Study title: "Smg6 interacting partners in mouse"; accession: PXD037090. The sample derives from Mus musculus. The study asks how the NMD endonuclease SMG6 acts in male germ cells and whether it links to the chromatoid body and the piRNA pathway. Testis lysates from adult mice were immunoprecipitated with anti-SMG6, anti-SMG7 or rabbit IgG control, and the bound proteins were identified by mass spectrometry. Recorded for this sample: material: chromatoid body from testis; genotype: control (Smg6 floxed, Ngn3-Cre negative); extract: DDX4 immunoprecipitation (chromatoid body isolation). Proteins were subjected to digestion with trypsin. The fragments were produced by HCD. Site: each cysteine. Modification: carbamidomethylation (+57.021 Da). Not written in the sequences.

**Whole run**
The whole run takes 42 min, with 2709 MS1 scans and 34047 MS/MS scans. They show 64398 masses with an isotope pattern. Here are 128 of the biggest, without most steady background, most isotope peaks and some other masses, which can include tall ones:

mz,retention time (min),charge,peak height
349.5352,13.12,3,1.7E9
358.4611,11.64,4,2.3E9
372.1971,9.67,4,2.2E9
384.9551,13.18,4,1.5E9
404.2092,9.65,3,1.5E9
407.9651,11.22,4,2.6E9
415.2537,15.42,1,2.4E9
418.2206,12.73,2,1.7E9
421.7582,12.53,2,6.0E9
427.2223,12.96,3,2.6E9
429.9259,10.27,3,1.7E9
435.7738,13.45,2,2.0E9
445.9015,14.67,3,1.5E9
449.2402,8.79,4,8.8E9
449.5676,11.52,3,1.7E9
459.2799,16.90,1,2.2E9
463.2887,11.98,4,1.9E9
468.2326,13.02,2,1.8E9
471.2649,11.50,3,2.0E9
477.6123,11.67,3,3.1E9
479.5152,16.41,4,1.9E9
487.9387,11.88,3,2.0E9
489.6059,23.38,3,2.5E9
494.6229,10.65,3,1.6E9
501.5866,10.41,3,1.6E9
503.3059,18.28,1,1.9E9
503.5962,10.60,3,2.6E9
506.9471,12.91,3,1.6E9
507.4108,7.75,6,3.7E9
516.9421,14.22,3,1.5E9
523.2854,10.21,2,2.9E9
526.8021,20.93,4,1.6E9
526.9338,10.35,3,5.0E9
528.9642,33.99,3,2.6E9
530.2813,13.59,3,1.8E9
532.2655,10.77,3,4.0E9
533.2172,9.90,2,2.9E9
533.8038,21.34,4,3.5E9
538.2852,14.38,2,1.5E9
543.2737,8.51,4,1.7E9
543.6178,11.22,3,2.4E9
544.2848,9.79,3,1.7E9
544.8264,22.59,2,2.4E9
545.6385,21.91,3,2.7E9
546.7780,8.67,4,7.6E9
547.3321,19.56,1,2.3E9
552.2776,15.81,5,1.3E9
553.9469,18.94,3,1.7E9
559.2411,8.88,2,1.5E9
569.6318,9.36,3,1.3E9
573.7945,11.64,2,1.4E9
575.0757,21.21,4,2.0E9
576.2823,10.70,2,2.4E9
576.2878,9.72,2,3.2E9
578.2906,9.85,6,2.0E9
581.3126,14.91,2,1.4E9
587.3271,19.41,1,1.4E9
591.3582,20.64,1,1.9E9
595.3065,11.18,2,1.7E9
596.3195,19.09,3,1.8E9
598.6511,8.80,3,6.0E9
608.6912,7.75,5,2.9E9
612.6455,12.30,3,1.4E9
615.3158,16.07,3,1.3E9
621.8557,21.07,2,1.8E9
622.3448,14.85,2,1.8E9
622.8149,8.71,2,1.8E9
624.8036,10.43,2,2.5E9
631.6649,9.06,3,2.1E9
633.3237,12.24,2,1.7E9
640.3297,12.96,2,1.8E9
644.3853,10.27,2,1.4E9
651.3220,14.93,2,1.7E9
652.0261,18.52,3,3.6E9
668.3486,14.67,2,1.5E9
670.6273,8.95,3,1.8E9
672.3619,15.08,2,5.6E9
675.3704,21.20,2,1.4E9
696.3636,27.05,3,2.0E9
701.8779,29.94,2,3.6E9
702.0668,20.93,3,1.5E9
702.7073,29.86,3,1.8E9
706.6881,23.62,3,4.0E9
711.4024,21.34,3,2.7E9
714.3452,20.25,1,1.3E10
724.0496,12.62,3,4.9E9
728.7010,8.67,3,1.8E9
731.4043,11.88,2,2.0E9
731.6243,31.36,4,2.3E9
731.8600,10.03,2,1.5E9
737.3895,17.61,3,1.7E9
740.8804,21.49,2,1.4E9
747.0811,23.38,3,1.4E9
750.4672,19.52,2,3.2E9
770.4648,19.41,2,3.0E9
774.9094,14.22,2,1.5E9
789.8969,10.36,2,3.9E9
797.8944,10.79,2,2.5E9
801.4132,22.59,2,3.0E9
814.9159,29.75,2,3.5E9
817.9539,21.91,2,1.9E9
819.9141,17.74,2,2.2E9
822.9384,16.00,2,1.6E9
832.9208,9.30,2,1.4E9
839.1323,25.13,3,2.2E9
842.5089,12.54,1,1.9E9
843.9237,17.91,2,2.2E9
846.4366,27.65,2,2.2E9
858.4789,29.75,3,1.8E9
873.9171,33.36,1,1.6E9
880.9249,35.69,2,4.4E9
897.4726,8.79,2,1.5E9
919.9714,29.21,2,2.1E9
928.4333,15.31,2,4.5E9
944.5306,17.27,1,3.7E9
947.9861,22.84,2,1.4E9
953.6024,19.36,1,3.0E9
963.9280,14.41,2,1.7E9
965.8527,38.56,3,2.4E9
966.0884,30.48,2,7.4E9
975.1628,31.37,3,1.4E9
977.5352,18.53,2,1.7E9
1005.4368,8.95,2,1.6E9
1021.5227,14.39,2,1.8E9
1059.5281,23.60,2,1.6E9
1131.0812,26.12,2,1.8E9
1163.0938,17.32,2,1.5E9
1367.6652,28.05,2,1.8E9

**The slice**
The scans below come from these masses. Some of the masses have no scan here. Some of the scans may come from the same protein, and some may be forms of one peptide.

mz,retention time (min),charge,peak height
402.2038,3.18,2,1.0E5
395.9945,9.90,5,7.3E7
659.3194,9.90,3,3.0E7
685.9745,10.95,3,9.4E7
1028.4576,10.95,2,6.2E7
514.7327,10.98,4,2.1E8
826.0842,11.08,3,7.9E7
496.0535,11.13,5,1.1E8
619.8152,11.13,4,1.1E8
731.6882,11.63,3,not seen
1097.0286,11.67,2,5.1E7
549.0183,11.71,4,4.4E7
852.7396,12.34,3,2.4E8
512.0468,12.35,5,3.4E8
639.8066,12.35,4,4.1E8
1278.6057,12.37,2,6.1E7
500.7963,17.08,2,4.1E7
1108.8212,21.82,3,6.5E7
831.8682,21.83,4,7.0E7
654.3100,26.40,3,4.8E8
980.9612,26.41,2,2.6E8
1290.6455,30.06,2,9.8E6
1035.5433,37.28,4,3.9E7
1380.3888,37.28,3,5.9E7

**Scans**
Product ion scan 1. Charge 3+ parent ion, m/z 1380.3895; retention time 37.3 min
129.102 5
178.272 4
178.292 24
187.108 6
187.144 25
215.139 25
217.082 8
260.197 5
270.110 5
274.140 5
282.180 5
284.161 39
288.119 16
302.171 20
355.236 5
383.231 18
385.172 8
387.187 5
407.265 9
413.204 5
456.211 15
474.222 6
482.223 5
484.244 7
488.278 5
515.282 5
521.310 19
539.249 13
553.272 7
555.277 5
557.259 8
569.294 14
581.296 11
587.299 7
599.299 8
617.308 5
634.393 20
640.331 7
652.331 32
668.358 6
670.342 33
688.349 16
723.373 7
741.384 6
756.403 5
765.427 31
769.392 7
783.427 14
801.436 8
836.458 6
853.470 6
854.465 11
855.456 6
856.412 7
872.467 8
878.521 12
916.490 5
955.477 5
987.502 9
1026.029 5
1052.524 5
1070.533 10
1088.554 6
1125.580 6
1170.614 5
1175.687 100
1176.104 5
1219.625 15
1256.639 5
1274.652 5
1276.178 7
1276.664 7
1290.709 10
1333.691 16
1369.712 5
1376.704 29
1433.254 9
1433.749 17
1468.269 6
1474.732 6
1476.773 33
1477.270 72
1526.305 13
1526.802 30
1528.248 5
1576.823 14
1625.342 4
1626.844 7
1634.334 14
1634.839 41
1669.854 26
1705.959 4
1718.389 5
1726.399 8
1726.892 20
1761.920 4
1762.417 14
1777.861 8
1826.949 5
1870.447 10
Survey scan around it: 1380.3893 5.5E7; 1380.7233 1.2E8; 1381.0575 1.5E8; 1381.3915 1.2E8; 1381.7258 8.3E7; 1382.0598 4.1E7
Best match: TLSVSEALADTVSLSNLSTAQDTEKVTSDPSLLMLNFLK [0.90]
From: Tudor domain-containing protein 6 (Tdrd6, P61407)
Matched peaks: y2 260.197, y3 407.265, y4 521.310, y5 634.393, y6 765.427, y7 878.521, y10 1175.687, y11 1290.709, y15 1705.959, y15++ 853.470, y18++ 1026.029, y20++ 1125.580, y21++ 1176.104, y22++ 1219.625, y23++ 1276.178, y25++ 1376.704, y26++ 1433.254, y27++ 1476.773, y28++ 1526.305, y29++ 1576.823, y30++ 1634.334, y31++ 1669.854, y32++ 1726.399, y33++ 1761.920, b2 215.139, b3 302.171, b5 488.278, b6 617.308, b7 688.349, b8 801.436, b9 872.467, b10 987.502, b11 1088.554, b13 1274.652, y1-H2O 129.102, y27-NH3++ 1468.269, y30-H2O++ 1625.342, b3-H2O 284.161, b4-H2O 383.231, b6-H2O 599.299, b7-H2O 670.342, b8-H2O 783.427, b9-H2O 854.465, b11-H2O 1070.533, b13-H2O 1256.639, b14-H2O 1369.712, a2 187.144, int. SV 187.108, int. SE 217.082, int. SEA-H2O 270.110, int. SVS 274.140, int. SEA 288.119, int. VSEA 387.187, int. DPSL 413.204, int. DTEK 474.222, y26++ isotope 1433.749, y27++ isotope 1477.270, y28++ isotope 1526.802, y30++ isotope 1634.839, y32++ isotope 1726.892, y33++ isotope 1762.417

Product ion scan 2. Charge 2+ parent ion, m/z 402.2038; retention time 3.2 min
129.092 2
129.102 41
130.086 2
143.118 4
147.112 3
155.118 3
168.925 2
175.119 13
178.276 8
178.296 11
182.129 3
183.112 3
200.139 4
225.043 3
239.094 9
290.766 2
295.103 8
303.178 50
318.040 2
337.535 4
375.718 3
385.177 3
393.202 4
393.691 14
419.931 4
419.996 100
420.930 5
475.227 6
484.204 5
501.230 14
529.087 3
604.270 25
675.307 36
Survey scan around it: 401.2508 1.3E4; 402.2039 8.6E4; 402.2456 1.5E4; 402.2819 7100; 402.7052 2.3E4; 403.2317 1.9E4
Best match: KAEGDQR [0.99]
From: Tudor domain-containing protein 6 (Tdrd6, P61407) (or a close relative)
Matched peaks: y1 175.119, y2 303.178, y4 475.227, y5 604.270, y6 675.307, b2 200.139, b5 501.230, b2-H2O 182.129, b2-NH3 183.112, b5-NH3 484.204, precursor-H2O++ 393.202, precursor-NH3++ 393.691

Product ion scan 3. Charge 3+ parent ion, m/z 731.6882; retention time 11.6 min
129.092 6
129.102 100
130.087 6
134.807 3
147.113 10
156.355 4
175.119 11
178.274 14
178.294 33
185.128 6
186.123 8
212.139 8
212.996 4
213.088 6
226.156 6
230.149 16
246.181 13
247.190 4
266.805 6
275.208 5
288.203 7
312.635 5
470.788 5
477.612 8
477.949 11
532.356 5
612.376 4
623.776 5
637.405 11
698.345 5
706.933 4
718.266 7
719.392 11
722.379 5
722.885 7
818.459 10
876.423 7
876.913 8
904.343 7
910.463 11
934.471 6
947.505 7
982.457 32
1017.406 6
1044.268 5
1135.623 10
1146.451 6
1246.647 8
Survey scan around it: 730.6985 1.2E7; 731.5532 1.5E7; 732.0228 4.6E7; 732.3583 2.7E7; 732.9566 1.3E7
Best match: TKPDCCGKGELEVGSTVEVK [0.90]
From: Tudor domain-containing protein 6 (Tdrd6, P61407)
Matched peaks: y1 147.113, y2 246.181, y7 719.392, y8 818.459, y9 947.505, y12 1246.647, y16++ 876.423, y18++ 982.457, b2 230.149, b11++ 623.776, y1-H2O 129.102, y1-NH3 130.087, b2-H2O 212.139, int. PDCCGK 718.266

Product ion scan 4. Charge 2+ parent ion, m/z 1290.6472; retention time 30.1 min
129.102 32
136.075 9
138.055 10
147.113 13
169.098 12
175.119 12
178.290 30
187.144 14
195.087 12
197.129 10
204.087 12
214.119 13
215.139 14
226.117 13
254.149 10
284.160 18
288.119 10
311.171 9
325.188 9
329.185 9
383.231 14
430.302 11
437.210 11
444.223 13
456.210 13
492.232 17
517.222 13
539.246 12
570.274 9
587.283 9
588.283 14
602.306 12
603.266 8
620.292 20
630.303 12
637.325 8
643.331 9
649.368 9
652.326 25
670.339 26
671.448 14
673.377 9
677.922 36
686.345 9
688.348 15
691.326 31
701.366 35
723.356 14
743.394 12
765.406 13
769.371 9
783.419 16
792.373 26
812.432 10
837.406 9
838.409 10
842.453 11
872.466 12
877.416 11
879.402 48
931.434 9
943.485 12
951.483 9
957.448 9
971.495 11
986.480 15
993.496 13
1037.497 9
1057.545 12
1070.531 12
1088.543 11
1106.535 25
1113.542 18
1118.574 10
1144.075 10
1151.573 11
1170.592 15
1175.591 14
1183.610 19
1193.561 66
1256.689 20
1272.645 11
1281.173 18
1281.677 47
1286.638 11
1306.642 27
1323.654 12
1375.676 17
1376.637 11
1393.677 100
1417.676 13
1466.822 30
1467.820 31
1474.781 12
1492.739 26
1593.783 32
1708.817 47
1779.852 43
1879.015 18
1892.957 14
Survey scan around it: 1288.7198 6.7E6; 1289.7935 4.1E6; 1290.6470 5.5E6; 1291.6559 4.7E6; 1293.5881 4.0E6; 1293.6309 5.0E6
Against scan 1, the neutral mass is about 1558.87 Da lighter. Shared peaks include scan 1's b2, b7, b9 and b11.
Best match: TLSVSEALADTVSLSNLSTAQDTEK [0.99]
From: Tudor domain-containing protein 6 (Tdrd6, P61407)
Matched peaks: y1 147.113, y4 492.232, y5 620.292, y6 691.326, y7 792.373, y8 879.402, y10 1106.535, y11 1193.561, y12 1306.642, y13 1393.677, y14 1492.739, y15 1593.783, y16 1708.817, y17 1779.852, y18 1892.957, b2 215.139, b7 688.348, b9 872.466, b11 1088.543, b15 1474.781, y1-H2O 129.102, y5-NH3 603.266, y13-H2O 1375.676, y13-NH3 1376.637, b2-H2O 197.129, b3-H2O 284.160, b4-H2O 383.231, b7-H2O 670.339, b8-H2O 783.419, b11-H2O 1070.531, a2 187.144, int. SEA 288.119

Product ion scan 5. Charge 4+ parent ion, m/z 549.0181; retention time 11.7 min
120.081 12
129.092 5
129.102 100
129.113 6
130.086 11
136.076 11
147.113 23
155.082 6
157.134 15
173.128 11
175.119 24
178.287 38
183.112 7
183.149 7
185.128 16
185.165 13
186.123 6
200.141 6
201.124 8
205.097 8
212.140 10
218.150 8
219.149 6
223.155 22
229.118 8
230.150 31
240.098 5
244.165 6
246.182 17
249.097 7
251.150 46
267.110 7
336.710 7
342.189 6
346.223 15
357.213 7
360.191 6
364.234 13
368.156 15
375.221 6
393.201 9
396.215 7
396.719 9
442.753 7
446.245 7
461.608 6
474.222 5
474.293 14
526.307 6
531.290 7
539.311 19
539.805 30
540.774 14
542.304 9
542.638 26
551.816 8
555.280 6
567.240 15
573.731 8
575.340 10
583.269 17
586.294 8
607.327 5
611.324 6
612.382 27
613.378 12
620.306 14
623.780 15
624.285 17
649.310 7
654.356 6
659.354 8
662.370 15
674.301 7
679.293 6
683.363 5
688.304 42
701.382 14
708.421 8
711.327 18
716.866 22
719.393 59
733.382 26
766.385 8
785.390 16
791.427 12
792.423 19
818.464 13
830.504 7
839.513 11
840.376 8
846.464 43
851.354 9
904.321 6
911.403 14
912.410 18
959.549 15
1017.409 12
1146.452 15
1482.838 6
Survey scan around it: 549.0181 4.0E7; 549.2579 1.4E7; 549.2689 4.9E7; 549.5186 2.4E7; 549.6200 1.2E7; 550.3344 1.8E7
The same neutral mass as scan 3, at another charge and at about the same time. The peaks in common include scan 3's b2, b11++, y1, y2, y7 and y8.
Best match: TKPDCCGKGELEVGSTVEVK [0.99]
From: Tudor domain-containing protein 6 (Tdrd6, P61407)
Matched peaks: y1 147.113, y2 246.182, y3 375.221, y4 474.293, y5 575.340, y6 662.370, y7 719.393, y8 818.464, b2 230.150, b10++ 567.240, b11++ 623.780, b12++ 688.304, y1-H2O 129.102, y1-NH3 130.086, y3-H2O 357.213, y7-H2O 701.382, b2-H2O 212.140, b12-H2O++ 679.293, b11++ isotope 624.285

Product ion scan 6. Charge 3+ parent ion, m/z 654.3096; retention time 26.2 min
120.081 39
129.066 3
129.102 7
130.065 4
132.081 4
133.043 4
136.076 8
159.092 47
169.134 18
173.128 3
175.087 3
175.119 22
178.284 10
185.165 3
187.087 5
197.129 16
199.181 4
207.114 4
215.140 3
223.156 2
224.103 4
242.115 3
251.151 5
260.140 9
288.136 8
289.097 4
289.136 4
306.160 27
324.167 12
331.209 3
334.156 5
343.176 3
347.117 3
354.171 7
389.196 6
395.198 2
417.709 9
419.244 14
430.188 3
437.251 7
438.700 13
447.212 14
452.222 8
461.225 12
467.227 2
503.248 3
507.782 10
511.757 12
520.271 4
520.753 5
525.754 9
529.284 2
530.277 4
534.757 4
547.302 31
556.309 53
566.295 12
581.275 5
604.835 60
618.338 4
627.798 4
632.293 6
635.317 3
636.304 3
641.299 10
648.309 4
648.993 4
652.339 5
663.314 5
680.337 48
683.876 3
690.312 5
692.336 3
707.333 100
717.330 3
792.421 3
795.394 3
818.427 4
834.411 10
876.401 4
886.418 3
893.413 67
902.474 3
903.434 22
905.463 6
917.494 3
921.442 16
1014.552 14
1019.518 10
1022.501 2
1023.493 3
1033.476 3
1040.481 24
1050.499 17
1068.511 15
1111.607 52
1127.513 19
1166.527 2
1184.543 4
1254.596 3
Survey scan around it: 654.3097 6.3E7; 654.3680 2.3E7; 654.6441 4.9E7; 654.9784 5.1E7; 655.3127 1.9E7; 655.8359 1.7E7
Best match: VSHIENPGSFWCQLMR [0.99]
From: Tudor domain-containing protein 6 (Tdrd6, P61407)
Matched peaks: y1 175.119, y2 306.160, y3 419.244, y4 547.302, y5 707.333, y5++ 354.171, y6 893.413, y6++ 447.212, y7 1040.481, y8 1127.513, y9 1184.543, y10++ 641.299, b3 324.167, b4 437.251, b5 566.295, b6 680.337, b7++ 389.196, b8 834.411, b8++ 417.709, b9 921.442, b9++ 461.225, b10 1068.511, b10++ 534.757, b11 1254.596, b11++ 627.798, y2-NH3 289.136, y4-NH3 530.277, y5-NH3 690.312, y6-NH3++ 438.700, y9-H2O 1166.527, y10-H2O++ 632.293, b6-NH3 663.314, b9-H2O 903.434, b9-H2O++ 452.222, b10-H2O 1050.499, b10-H2O++ 525.754, a6 652.339, precursor-H2O+++ 648.309, int. HI-CO 223.156, int. PGS-H2O 224.103, int. PGS 242.115, int. HI 251.151, int. CQ 289.097, int. FW 334.156, int. WC 347.117, int. SHIE 467.227, immonium F 120.081, immonium C(cam) 133.043, immonium W 159.092

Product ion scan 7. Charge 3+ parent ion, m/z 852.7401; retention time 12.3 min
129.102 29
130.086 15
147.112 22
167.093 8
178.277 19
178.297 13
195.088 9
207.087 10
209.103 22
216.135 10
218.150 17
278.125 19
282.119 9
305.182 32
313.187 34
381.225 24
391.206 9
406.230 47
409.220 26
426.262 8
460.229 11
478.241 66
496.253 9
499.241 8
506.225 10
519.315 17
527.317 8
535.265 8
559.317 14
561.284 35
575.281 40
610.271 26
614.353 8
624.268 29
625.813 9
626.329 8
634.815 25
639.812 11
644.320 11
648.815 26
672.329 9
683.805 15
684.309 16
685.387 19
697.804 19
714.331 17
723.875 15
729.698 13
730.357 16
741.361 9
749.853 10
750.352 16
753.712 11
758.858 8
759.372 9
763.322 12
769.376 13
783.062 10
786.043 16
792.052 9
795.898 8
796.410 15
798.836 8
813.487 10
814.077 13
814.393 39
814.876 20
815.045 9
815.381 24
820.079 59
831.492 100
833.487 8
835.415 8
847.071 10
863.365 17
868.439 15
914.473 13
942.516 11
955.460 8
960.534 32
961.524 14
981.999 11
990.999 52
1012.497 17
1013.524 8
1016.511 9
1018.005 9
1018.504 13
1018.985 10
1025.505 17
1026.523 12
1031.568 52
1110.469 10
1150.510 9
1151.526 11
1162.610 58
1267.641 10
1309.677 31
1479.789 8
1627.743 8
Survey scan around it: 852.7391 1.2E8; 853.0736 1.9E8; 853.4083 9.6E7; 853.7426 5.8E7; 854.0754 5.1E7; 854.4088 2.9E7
Best match: LSAHS(+79.97)PGHVSGHFMAEPSKITSAK [0.95]
From: Tudor domain-containing protein 6 (Tdrd6, P61407)
Matched peaks: y1 147.112, y2 218.150, y3 305.182, y4 406.230, y5 519.315, y8 831.492, y9 960.534, y10 1031.568, y11 1162.610, y12 1309.677, y13++ 723.875, y15++ 795.898, y19++ 990.999, y23+++ 815.045, b4 409.220, b11 1110.469, b12++ 624.268, b13++ 697.804, b14++ 763.322, b15++ 798.836, b16++ 863.365, y1-H2O 129.102, y1-NH3 130.086, y8-H2O 813.487, y9-H2O 942.516, y19-H2O++ 981.999, y20-H3PO4++ 1025.505, b4-H2O 391.206, b5-H3PO4 478.241, b8-H3PO4 769.376, b9-H3PO4 868.439, b11-H3PO4 1012.497, b12-H3PO4++ 575.281, b13-H3PO4++ 648.815, b14-H3PO4++ 714.331, b15-H3PO4++ 749.853, b16-H3PO4 1627.743, a4 381.225, precursor-H3PO4+++ 820.079, precursor-NH3+++ 847.071, int. GH-CO 167.093, int. GH 195.088, int. AH 209.103, int. SK 216.135, int. SGH 282.119, int. PSK 313.187, int. PSKIT 527.317, int. PGHVSG 535.265, int. PSKITS 614.353, b15-H3PO4++ isotope 750.352, y23+++ isotope 815.381

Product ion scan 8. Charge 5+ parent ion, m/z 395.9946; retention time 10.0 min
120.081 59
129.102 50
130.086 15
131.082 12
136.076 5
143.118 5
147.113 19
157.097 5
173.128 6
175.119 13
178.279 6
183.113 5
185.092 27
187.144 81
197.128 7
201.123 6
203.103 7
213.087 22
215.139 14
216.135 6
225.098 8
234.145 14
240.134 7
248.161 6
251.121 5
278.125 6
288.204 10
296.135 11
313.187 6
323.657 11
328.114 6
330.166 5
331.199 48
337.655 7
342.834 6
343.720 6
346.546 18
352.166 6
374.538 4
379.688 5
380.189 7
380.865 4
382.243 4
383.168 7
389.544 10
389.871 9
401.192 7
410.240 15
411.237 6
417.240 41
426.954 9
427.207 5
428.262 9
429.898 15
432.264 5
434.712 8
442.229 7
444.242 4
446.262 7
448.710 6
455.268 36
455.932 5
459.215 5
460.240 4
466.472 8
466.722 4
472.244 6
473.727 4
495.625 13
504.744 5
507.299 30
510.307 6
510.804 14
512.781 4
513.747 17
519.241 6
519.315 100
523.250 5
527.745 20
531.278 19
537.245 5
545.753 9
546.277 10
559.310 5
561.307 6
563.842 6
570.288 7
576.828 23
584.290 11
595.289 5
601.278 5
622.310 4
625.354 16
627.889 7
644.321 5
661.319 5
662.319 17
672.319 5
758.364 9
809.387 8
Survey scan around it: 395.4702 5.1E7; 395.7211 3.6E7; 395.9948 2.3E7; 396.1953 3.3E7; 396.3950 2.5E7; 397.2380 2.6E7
Best match: LSAHSPGHVSGHFMAEPSK [0.99]
From: Tudor domain-containing protein 6 (Tdrd6, P61407)
Matched peaks: y1 147.113, y2 234.145, y3 331.199, y4 460.240, y5 531.278, y6 662.319, y7 809.387, y8++ 473.727, y10++ 545.753, y11++ 595.289, y15+++ 523.250, b2 201.123, b12++ 584.290, y1-H2O 129.102, y1-NH3 130.086, y2-H2O 216.135, y3-H2O 313.187, y3-H2O++ 157.097, y4-H2O 442.229, y10-NH3++ 537.245, b2-H2O 183.113, a2 173.128, int. SAH-H2O 278.125, int. SAH 296.135, int. SAHS 383.168, immonium F 120.081

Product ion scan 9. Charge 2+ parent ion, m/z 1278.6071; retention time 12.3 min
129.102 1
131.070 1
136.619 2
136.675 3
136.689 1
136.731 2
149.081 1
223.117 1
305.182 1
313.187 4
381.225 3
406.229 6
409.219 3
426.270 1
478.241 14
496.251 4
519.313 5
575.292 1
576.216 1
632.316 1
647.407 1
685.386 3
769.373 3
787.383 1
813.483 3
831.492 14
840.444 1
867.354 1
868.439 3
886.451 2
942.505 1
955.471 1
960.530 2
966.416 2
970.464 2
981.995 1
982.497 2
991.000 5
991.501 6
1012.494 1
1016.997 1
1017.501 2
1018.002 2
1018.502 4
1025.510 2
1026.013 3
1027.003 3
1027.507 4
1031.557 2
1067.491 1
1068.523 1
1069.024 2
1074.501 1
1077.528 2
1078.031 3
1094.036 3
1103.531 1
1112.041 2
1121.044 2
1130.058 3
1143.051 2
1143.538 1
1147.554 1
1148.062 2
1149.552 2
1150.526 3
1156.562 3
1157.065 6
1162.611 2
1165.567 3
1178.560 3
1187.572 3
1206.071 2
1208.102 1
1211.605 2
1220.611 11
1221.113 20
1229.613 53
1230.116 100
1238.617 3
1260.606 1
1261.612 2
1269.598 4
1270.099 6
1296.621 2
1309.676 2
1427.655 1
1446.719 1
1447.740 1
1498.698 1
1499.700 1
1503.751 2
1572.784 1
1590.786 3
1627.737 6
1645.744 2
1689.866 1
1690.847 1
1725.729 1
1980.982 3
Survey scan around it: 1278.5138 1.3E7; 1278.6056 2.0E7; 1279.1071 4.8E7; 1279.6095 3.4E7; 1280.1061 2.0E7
Same neutral mass as scan 7, at another charge and at about the same time. The peaks in common include that scan's y4, y5, y8, y9, y10, y11, y12 and y19++.
Best match: LSAHS(+79.97)PGHVSGHFMAEPSKITSAK [0.99]
From: Tudor domain-containing protein 6 (Tdrd6, P61407)
Matched peaks: y3 305.182, y4 406.229, y5 519.313, y6 647.407, y8 831.492, y9 960.530, y10 1031.557, y11 1162.611, y12 1309.676, y13 1446.719, y14 1503.751, y15 1590.786, y16 1689.866, y19 1980.982, y19++ 991.000, y20++ 1074.501, y21++ 1143.051, y22++ 1178.560, b4 409.219, b5 576.216, b8 867.354, b9 966.416, b16 1725.729, y1-H2O 129.102, y8-H2O 813.483, y15-H2O 1572.784, y15-NH3++ 787.383, y19-H2O++ 981.995, y19-NH3++ 982.497, y20-H3PO4++ 1025.510, y21-H3PO4++ 1094.036, b5-H3PO4 478.241, b6-H3PO4 575.292, b7-H3PO4 632.316, b8-H3PO4 769.373, b9-H3PO4 868.439, b10-H3PO4 955.471, b11-H3PO4 1012.494, b12-H3PO4 1149.552, b13-H3PO4 1296.621, b14-H3PO4 1427.655, b15-H3PO4 1498.698, b16-H3PO4 1627.737, b19-H3PO4++ 970.464, b20-H3PO4++ 1027.003, b20-NH3++ 1067.491, b21-H3PO4++ 1077.528, b22-H3PO4++ 1121.044, b23-H3PO4++ 1156.562, a4 381.225, precursor-H3PO4++ 1229.613, precursor-H2O++ 1269.598, precursor-NH3++ 1270.099, int. PSK 313.187, int. PSKI 426.270, y19++ isotope 991.501, y20-H3PO4++ isotope 1026.013, b20-H3PO4++ isotope 1027.507, b21-H3PO4++ isotope 1078.031, b23-H3PO4++ isotope 1157.065, precursor-H3PO4++ isotope 1230.116, b15-H3PO4 isotope 1499.700

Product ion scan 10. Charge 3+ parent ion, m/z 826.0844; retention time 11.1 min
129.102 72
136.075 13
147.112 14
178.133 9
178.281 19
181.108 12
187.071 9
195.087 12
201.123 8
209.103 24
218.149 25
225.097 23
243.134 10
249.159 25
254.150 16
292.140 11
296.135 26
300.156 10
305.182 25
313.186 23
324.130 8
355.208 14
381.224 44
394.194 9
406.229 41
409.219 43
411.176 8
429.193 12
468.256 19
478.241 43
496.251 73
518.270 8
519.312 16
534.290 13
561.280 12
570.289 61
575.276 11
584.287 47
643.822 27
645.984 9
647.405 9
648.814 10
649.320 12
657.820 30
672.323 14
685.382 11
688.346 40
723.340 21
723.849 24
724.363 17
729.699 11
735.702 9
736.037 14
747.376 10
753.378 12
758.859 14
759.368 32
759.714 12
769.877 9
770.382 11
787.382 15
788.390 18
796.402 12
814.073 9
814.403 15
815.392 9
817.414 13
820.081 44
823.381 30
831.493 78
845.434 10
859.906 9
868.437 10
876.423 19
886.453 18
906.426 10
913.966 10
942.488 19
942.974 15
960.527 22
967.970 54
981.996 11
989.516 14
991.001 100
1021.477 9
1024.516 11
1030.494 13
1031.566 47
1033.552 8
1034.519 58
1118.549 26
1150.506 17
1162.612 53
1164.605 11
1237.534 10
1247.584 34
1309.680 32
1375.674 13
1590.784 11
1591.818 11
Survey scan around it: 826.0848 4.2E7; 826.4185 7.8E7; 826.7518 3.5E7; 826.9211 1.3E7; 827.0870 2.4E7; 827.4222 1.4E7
Against scan 7, the neutral mass is about 79.97 Da lighter. Recurring here: that scan's y4, y5, y8, y9, y10, y11, y12 and y19++. Shifted by that mass, divided by the ion's charge: that scan's b11 to 1030.494, b12++ to 584.287, b13++ to 657.820, b14++ to 723.340, b15++ to 758.859.
Best match: LSAHSPGHVSGHFMAEPSKITSAK [0.99]
From: Tudor domain-containing protein 6 (Tdrd6, P61407)
Matched peaks: y1 147.112, y2 218.149, y3 305.182, y4 406.229, y5 519.312, y6 647.405, y8 831.493, y9 960.527, y10 1031.566, y11 1162.612, y12 1309.680, y15 1590.784, y16++ 845.434, y17++ 913.966, y19++ 991.001, y20++ 1034.519, y21+++ 735.702, y23+++ 788.390, b2 201.123, b4 409.219, b5 496.251, b8 787.382, b8++ 394.194, b9 886.453, b11 1030.494, b12++ 584.287, b13++ 657.820, b14++ 723.340, b15++ 758.859, b16++ 823.381, y1-H2O 129.102, y19-H2O++ 981.996, b3-H2O 254.150, b5-H2O 478.241, b9-H2O 868.437, b12-H2O++ 575.276, b13-H2O++ 648.814, b18-H2O++ 906.426, a4 381.224, a5 468.256, precursor-H2O+++ 820.081, int. AH-CO 181.108, int. GH 195.087, int. AH 209.103, int. HS 225.097, int. PGH 292.140, int. SAH 296.135, int. PSK 313.186, b13-H2O++ isotope 649.320, y21+++ isotope 736.037

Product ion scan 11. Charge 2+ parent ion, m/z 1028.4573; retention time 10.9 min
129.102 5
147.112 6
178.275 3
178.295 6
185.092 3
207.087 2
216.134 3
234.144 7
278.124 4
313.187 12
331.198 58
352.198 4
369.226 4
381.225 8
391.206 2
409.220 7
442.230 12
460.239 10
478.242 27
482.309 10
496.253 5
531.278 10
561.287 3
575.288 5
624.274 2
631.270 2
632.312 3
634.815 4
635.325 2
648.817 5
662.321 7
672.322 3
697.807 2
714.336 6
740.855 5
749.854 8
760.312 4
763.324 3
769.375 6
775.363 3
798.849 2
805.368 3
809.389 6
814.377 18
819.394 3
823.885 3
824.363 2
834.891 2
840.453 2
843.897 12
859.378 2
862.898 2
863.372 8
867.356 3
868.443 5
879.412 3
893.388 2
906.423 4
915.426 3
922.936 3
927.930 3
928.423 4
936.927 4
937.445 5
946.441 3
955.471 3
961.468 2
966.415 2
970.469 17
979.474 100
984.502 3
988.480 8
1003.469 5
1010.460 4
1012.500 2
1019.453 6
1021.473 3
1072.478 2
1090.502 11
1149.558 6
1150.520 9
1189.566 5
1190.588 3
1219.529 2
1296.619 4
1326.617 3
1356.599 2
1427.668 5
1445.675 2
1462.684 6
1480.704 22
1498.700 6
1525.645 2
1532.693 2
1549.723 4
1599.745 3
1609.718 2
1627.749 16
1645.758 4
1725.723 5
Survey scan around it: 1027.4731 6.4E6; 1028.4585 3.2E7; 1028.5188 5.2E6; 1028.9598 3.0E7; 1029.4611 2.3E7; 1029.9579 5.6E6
Against scan 8, this peptide measures about 79.96 Da heavier. Recurring here: scan 8's y1, y2, y3, y4, y5, y6 and y7. Shifted by that mass, divided by the ion's charge: scan 8's b12++ to 624.274.
Best match: LSAHS(+79.97)PGHVSGHFMAEPSK [0.99]
From: Tudor domain-containing protein 6 (Tdrd6, P61407)
Matched peaks: y1 147.112, y2 234.144, y3 331.198, y4 460.239, y5 531.278, y6 662.321, y7 809.389, y8 946.441, y9 1003.469, y10 1090.502, y11 1189.566, y12 1326.617, y14 1480.704, y14++ 740.855, y15++ 824.363, b4 409.220, b8 867.356, b9 966.415, b12++ 624.274, b13++ 697.807, b14 1525.645, b14++ 763.324, b15++ 798.849, b16 1725.723, b16++ 863.372, y1-H2O 129.102, y2-H2O 216.134, y3-H2O 313.187, y4-H2O 442.230, y8-H2O 928.423, y10-H2O 1072.478, y14-H2O 1462.684, y15-H3PO4 1549.723, y15-H3PO4++ 775.363, y16-H3PO4++ 843.897, y17-H3PO4++ 879.412, y18-H3PO4++ 922.936, b4-H2O 391.206, b5-H3PO4 478.242, b6-H3PO4 575.288, b7-H3PO4 632.312, b8-H3PO4 769.375, b9-H3PO4 868.443, b10-H3PO4 955.471, b11-H3PO4 1012.500, b12-H3PO4 1149.558, b13-H3PO4 1296.619, b13-H3PO4++ 648.817, b14-H3PO4 1427.668, b14-H3PO4++ 714.336, b15-H3PO4 1498.700, b15-H3PO4++ 749.854, b16-H3PO4 1627.749, b16-H3PO4++ 814.377, b17-H3PO4++ 862.898, b18-H3PO4++ 906.423, a4 381.225, precursor-H3PO4++ 979.474, precursor-H2O++ 1019.453, int. PS 185.092

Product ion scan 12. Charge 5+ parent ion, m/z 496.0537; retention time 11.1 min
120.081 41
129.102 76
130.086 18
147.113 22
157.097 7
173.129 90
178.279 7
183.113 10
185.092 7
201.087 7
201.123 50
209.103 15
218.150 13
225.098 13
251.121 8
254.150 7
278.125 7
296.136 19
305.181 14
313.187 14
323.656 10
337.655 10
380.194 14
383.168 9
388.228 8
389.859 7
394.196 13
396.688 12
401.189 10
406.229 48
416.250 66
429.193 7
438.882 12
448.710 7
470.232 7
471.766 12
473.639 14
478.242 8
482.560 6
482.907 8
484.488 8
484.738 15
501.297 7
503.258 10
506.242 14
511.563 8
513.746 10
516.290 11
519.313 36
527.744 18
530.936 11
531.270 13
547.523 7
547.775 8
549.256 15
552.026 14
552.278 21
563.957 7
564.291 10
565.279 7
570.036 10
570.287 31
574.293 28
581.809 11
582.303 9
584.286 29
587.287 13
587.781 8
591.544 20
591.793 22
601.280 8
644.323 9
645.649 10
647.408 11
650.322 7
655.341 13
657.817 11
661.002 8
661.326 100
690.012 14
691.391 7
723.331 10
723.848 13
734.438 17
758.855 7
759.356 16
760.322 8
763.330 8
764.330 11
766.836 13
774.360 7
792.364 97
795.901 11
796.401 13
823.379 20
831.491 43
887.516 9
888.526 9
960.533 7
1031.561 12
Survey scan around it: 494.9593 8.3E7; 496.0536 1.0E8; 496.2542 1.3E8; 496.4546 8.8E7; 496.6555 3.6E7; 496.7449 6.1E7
The same neutral mass as scan 10, in a different charge state and at about the same time. The peaks in common include scan 10's y2, y3, y4, y5, y6, y8, y9 and y10.
Best match: LSAHSPGHVSGHFMAEPSKITSAK [0.99]
From: Tudor domain-containing protein 6 (Tdrd6, P61407)
Matched peaks: y1 147.113, y2 218.150, y3 305.181, y4 406.229, y5 519.313, y6 647.408, y7 734.438, y8 831.491, y8++ 416.250, y9 960.533, y10 1031.561, y10++ 516.290, y11++ 581.809, y12++ 655.341, y15++ 795.901, y15+++ 530.936, y16+++ 563.957, y19+++ 661.002, y20+++ 690.012, b2 201.123, b7 650.322, b8++ 394.196, b12++ 584.286, b12+++ 389.859, b13++ 657.817, b13+++ 438.882, b14+++ 482.560, b15++ 758.855, b15+++ 506.242, b16++ 823.379, b16+++ 549.256, y1-H2O 129.102, y1-NH3 130.086, y5-H2O 501.297, y9-H2O++ 471.766, b2-H2O 183.113, b3-H2O 254.150, b5-H2O 478.242, a2 173.129, int. SP-CO 157.097, int. SP 185.092, int. AE 201.087, int. AH 209.103, int. HS 225.098, int. SAH-H2O 278.125, int. SAH 296.136, int. PSK 313.187, int. SAHS 383.168, immonium F 120.081, y15+++ isotope 531.270, y16+++ isotope 564.291, y15++ isotope 796.401

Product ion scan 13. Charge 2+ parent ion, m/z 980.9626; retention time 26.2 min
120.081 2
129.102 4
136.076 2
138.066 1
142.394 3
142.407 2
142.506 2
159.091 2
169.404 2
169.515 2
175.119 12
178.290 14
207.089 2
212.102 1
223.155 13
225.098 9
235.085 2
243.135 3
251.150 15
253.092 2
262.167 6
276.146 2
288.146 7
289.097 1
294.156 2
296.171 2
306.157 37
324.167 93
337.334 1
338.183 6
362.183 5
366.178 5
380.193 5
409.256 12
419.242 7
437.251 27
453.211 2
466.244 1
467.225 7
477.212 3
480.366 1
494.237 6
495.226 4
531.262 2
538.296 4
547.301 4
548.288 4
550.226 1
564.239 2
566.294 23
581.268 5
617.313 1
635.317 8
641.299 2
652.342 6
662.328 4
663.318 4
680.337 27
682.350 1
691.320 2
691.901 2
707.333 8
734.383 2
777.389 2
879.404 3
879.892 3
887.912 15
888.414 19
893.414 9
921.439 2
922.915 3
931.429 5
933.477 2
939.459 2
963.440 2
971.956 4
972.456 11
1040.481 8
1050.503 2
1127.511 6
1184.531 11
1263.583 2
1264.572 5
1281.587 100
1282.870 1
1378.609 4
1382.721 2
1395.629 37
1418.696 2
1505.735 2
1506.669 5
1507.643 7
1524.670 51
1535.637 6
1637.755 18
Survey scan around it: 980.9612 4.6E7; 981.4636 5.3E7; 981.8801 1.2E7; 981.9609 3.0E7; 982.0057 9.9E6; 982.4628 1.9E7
Same neutral mass as scan 6, at another charge and at about the same time. Shared peaks include that scan's y3, y4, y5, y6, y7, y8, y9 and y10++.
Best match: VSHIENPGSFWCQLMR [0.99]
From: Tudor domain-containing protein 6 (Tdrd6, P61407)
Matched peaks: y1 175.119, y2 306.157, y3 419.242, y4 547.301, y5 707.333, y6 893.414, y7 1040.481, y8 1127.511, y9 1184.531, y10 1281.587, y10++ 641.299, y11 1395.629, y12 1524.670, y13 1637.755, y14++ 887.912, y15++ 931.429, b3 324.167, b4 437.251, b5 566.294, b6 680.337, b7 777.389, b9 921.439, y10-H2O 1263.583, y10-NH3 1264.572, y11-NH3 1378.609, y12-H2O 1506.669, y12-NH3 1507.643, y14-NH3++ 879.404, y15-NH3++ 922.915, b5-H2O 548.288, b6-H2O 662.328, b10-H2O 1050.503, a3 296.171, a4 409.256, a5 538.296, a6 652.342, precursor-H2O++ 971.956, precursor-NH3++ 972.456, int. SH-H2O 207.089, int. NP 212.102, int. HI-CO 223.155, int. SH 225.098, int. IE 243.135, int. HI 251.150, int. CQ 289.097, int. SHI 338.183, int. HIE-H2O 362.183, int. HIE 380.193, int. SHIE 467.225, int. HIEN 494.237, immonium F 120.081, immonium W 159.091, y14++ isotope 888.414

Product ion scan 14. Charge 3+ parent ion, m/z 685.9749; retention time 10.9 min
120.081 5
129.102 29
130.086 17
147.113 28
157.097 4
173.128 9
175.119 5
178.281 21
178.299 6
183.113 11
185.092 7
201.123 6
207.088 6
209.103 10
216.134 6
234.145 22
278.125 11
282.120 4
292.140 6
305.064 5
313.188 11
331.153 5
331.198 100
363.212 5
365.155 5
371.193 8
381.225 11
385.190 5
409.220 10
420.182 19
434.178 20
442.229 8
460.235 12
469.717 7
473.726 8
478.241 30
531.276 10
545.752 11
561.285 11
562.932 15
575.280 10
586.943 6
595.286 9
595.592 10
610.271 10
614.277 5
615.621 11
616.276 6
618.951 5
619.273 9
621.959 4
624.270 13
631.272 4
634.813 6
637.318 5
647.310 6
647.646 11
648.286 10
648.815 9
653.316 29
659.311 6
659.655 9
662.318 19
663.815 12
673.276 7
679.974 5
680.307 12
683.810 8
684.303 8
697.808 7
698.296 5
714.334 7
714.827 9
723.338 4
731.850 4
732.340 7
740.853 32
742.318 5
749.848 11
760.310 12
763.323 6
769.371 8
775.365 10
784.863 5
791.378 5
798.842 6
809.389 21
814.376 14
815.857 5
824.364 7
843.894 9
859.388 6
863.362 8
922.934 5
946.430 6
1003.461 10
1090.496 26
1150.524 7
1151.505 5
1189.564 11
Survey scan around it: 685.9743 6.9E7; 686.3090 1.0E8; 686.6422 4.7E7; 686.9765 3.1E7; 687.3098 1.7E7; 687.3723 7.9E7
Same neutral mass as scan 11, in a different charge state and at about the same time. The peaks in common include scan 11's y4, y5, y6, y7, y9, y10, y11 and y14++.
Best match: LSAHS(+79.97)PGHVSGHFMAEPSK [0.99]
From: Tudor domain-containing protein 6 (Tdrd6, P61407)
Matched peaks: y1 147.113, y2 234.145, y3 331.198, y4 460.235, y5 531.276, y6 662.318, y7 809.389, y8++ 473.726, y9 1003.461, y10 1090.496, y10++ 545.752, y11 1189.564, y11++ 595.286, y12++ 663.815, y14++ 740.853, y16+++ 595.592, y17+++ 619.273, b2 201.123, b4 409.220, b6 673.276, b8++ 434.178, b12++ 624.270, b13++ 697.808, b14++ 763.323, b15++ 798.842, b16++ 863.362, y1-H2O 129.102, y1-NH3 130.086, y2-H2O 216.134, y3-H2O 313.188, y3-H2O++ 157.097, y4-H2O 442.229, y7-H2O 791.378, y13-NH3++ 683.810, y14-H2O++ 731.850, y14-NH3++ 732.340, y15-H3PO4++ 775.365, y16-H3PO4++ 843.894, y18-H3PO4++ 922.934, b2-H2O 183.113, b5-H3PO4 478.241, b8-H3PO4 769.371, b8-H3PO4++ 385.190, b12-H3PO4++ 575.280, b13-H3PO4++ 648.815, b14-H3PO4++ 714.334, b15-H3PO4++ 749.848, b16-H3PO4++ 814.376, a2 173.128, a4 381.225, precursor-H3PO4+++ 653.316, precursor-H2O+++ 679.974, int. PS 185.092, int. AH 209.103, int. SGH 282.120, int. PGH 292.140, int. HS(+79.97) 305.064, immonium F 120.081, precursor-H2O+++ isotope 680.307

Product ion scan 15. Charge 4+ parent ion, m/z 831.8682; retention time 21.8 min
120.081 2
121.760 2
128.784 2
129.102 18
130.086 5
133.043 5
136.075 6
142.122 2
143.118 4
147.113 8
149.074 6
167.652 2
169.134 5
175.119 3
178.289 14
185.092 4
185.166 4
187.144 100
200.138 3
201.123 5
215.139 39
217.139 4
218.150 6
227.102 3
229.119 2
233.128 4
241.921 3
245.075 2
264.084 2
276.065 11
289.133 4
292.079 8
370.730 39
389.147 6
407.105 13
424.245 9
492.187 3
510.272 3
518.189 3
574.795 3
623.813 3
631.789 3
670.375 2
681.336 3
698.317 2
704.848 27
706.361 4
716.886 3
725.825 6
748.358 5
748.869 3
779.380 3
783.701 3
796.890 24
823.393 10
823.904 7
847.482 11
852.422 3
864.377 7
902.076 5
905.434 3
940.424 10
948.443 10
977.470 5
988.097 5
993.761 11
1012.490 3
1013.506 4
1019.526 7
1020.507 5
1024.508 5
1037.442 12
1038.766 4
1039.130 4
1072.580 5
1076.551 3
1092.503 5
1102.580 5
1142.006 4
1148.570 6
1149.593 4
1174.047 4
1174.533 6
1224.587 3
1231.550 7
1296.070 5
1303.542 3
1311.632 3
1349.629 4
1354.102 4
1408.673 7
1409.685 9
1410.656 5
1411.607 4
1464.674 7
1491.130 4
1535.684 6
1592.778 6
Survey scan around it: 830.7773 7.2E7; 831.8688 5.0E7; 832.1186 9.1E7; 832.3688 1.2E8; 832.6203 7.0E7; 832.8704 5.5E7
Best match: TLMCDIEDYCKSSEPSPYEGDTRVCLAK [0.99]
From: Tudor domain-containing protein 6 (Tdrd6, P61407)
Matched peaks: y1 147.113, y2 218.150, y7 847.482, y7++ 424.245, y9 1019.526, y9++ 510.272, y10 1148.570, y10++ 574.795, y11 1311.632, y12 1408.673, y12++ 704.848, y13++ 748.358, y14 1592.778, y14++ 796.890, y17++ 948.443, y18++ 1012.490, y19++ 1092.503, y20++ 1174.047, y21++ 1231.550, y22++ 1296.070, y22+++ 864.377, y23+++ 902.076, y24+++ 940.424, y25+++ 993.761, y26+++ 1037.442, b2 215.139, y1-H2O 129.102, y1-NH3 130.086, y2-H2O 200.138, y2-NH3 201.123, a2 187.144, int. PS 185.092, int. EP 227.102, int. DI 229.119, int. ED 245.075, int. MC-CO 264.084, int. CD 276.065, int. CK 289.133, int. MC 292.079, int. CDI 389.147, int. MCD 407.105, int. CDIE 518.189, immonium C(cam) 133.043, immonium Y 136.075, y12 isotope 1409.685

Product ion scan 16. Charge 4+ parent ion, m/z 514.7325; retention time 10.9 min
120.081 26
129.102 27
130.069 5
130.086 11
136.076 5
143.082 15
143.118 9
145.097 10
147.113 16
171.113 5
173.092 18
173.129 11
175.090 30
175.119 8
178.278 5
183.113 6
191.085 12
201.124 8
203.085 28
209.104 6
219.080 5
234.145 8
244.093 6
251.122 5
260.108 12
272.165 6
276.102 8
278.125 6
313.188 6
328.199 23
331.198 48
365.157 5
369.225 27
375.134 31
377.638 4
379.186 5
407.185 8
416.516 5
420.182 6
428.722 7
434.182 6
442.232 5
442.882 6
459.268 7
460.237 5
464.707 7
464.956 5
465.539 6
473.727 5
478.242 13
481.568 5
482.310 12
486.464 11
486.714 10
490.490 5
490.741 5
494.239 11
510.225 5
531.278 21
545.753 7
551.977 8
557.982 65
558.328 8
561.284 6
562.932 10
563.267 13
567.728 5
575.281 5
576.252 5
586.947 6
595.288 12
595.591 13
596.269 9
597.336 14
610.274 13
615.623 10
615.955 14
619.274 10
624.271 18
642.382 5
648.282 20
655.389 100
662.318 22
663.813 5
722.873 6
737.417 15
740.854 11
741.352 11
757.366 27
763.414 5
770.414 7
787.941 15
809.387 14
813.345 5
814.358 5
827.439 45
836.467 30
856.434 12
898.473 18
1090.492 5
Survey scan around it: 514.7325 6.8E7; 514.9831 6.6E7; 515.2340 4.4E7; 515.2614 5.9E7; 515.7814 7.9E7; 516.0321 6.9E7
Same neutral mass as scan 11, in a different charge state and at about the same time. Recurring here: scan 11's y2, y3, y4, y5, y6, y7, y10 and y14++.
Best match: LSAHS(+79.97)PGHVSGHFMAEPSK [0.90]
From: Tudor domain-containing protein 6 (Tdrd6, P61407)
Matched peaks: y1 147.113, y2 234.145, y3 331.198, y4 460.237, y5 531.278, y6 662.318, y7 809.387, y8++ 473.727, y10 1090.492, y10++ 545.753, y11++ 595.288, y12++ 663.813, y12+++ 442.882, y14++ 740.854, y14+++ 494.239, y16+++ 595.591, y17+++ 619.274, y17++++ 464.707, y18+++ 648.282, y18++++ 486.464, b2 201.124, b8++ 434.182, b12++ 624.271, b12+++ 416.516, b13+++ 465.539, y1-H2O 129.102, y1-NH3 130.086, y3-H2O 313.188, y4-H2O 442.232, b2-H2O 183.113, b5-H3PO4 478.242, b12-H3PO4++ 575.281, a2 173.129, immonium F 120.081, y17++++ isotope 464.956, y18++++ isotope 486.714, y14++ isotope 741.352

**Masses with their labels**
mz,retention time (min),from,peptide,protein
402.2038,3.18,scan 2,KAEGDQR,Tdrd6 (or a close relative)
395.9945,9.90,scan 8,LSAHSPGHVSGHFMAEPSK,Tdrd6
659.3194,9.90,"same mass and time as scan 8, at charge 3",LSAHSPGHVSGHFMAEPSK,Tdrd6
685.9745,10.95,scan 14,LSAHS(+79.97)PGHVSGHFMAEPSK,Tdrd6
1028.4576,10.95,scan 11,LSAHS(+79.97)PGHVSGHFMAEPSK,Tdrd6
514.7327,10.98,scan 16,LSAHS(+79.97)PGHVSGHFMAEPSK,Tdrd6
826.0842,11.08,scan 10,LSAHSPGHVSGHFMAEPSKITSAK,Tdrd6
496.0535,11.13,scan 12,LSAHSPGHVSGHFMAEPSKITSAK,Tdrd6
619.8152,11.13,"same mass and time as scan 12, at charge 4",LSAHSPGHVSGHFMAEPSKITSAK,Tdrd6
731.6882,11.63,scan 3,TKPDCCGKGELEVGSTVEVK,Tdrd6
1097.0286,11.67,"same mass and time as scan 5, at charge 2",TKPDCCGKGELEVGSTVEVK,Tdrd6
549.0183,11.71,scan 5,TKPDCCGKGELEVGSTVEVK,Tdrd6
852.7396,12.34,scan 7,LSAHS(+79.97)PGHVSGHFMAEPSKITSAK,Tdrd6
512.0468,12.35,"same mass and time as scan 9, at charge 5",LSAHS(+79.97)PGHVSGHFMAEPSKITSAK,Tdrd6
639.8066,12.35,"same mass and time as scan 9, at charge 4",LSAHS(+79.97)PGHVSGHFMAEPSKITSAK,Tdrd6
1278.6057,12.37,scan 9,LSAHS(+79.97)PGHVSGHFMAEPSKITSAK,Tdrd6
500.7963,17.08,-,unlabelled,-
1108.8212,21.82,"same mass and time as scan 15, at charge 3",TLMCDIEDYCKSSEPSPYEGDTRVCLAK,Tdrd6
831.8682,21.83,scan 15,TLMCDIEDYCKSSEPSPYEGDTRVCLAK,Tdrd6
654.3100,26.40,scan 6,VSHIENPGSFWCQLMR,Tdrd6
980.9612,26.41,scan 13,VSHIENPGSFWCQLMR,Tdrd6
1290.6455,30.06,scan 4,TLSVSEALADTVSLSNLSTAQDTEK,Tdrd6
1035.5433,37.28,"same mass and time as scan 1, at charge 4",TLSVSEALADTVSLSNLSTAQDTEKVTSDPSLLMLNFLK,Tdrd6
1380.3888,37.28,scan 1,TLSVSEALADTVSLSNLSTAQDTEKVTSDPSLLMLNFLK,Tdrd6

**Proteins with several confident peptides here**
- Scans 1, 2, 3, 4, 5, 6, 7, 8, 9, 10, 11, 12, 13, 14, 15 and 16: 8 peptides of Tudor domain-containing protein 6 (Tdrd6, P61407). These scans cover residues 685-715, 722-796 and 803-830 of its 2134 residues. 1 of the peptides could also come from a close relative.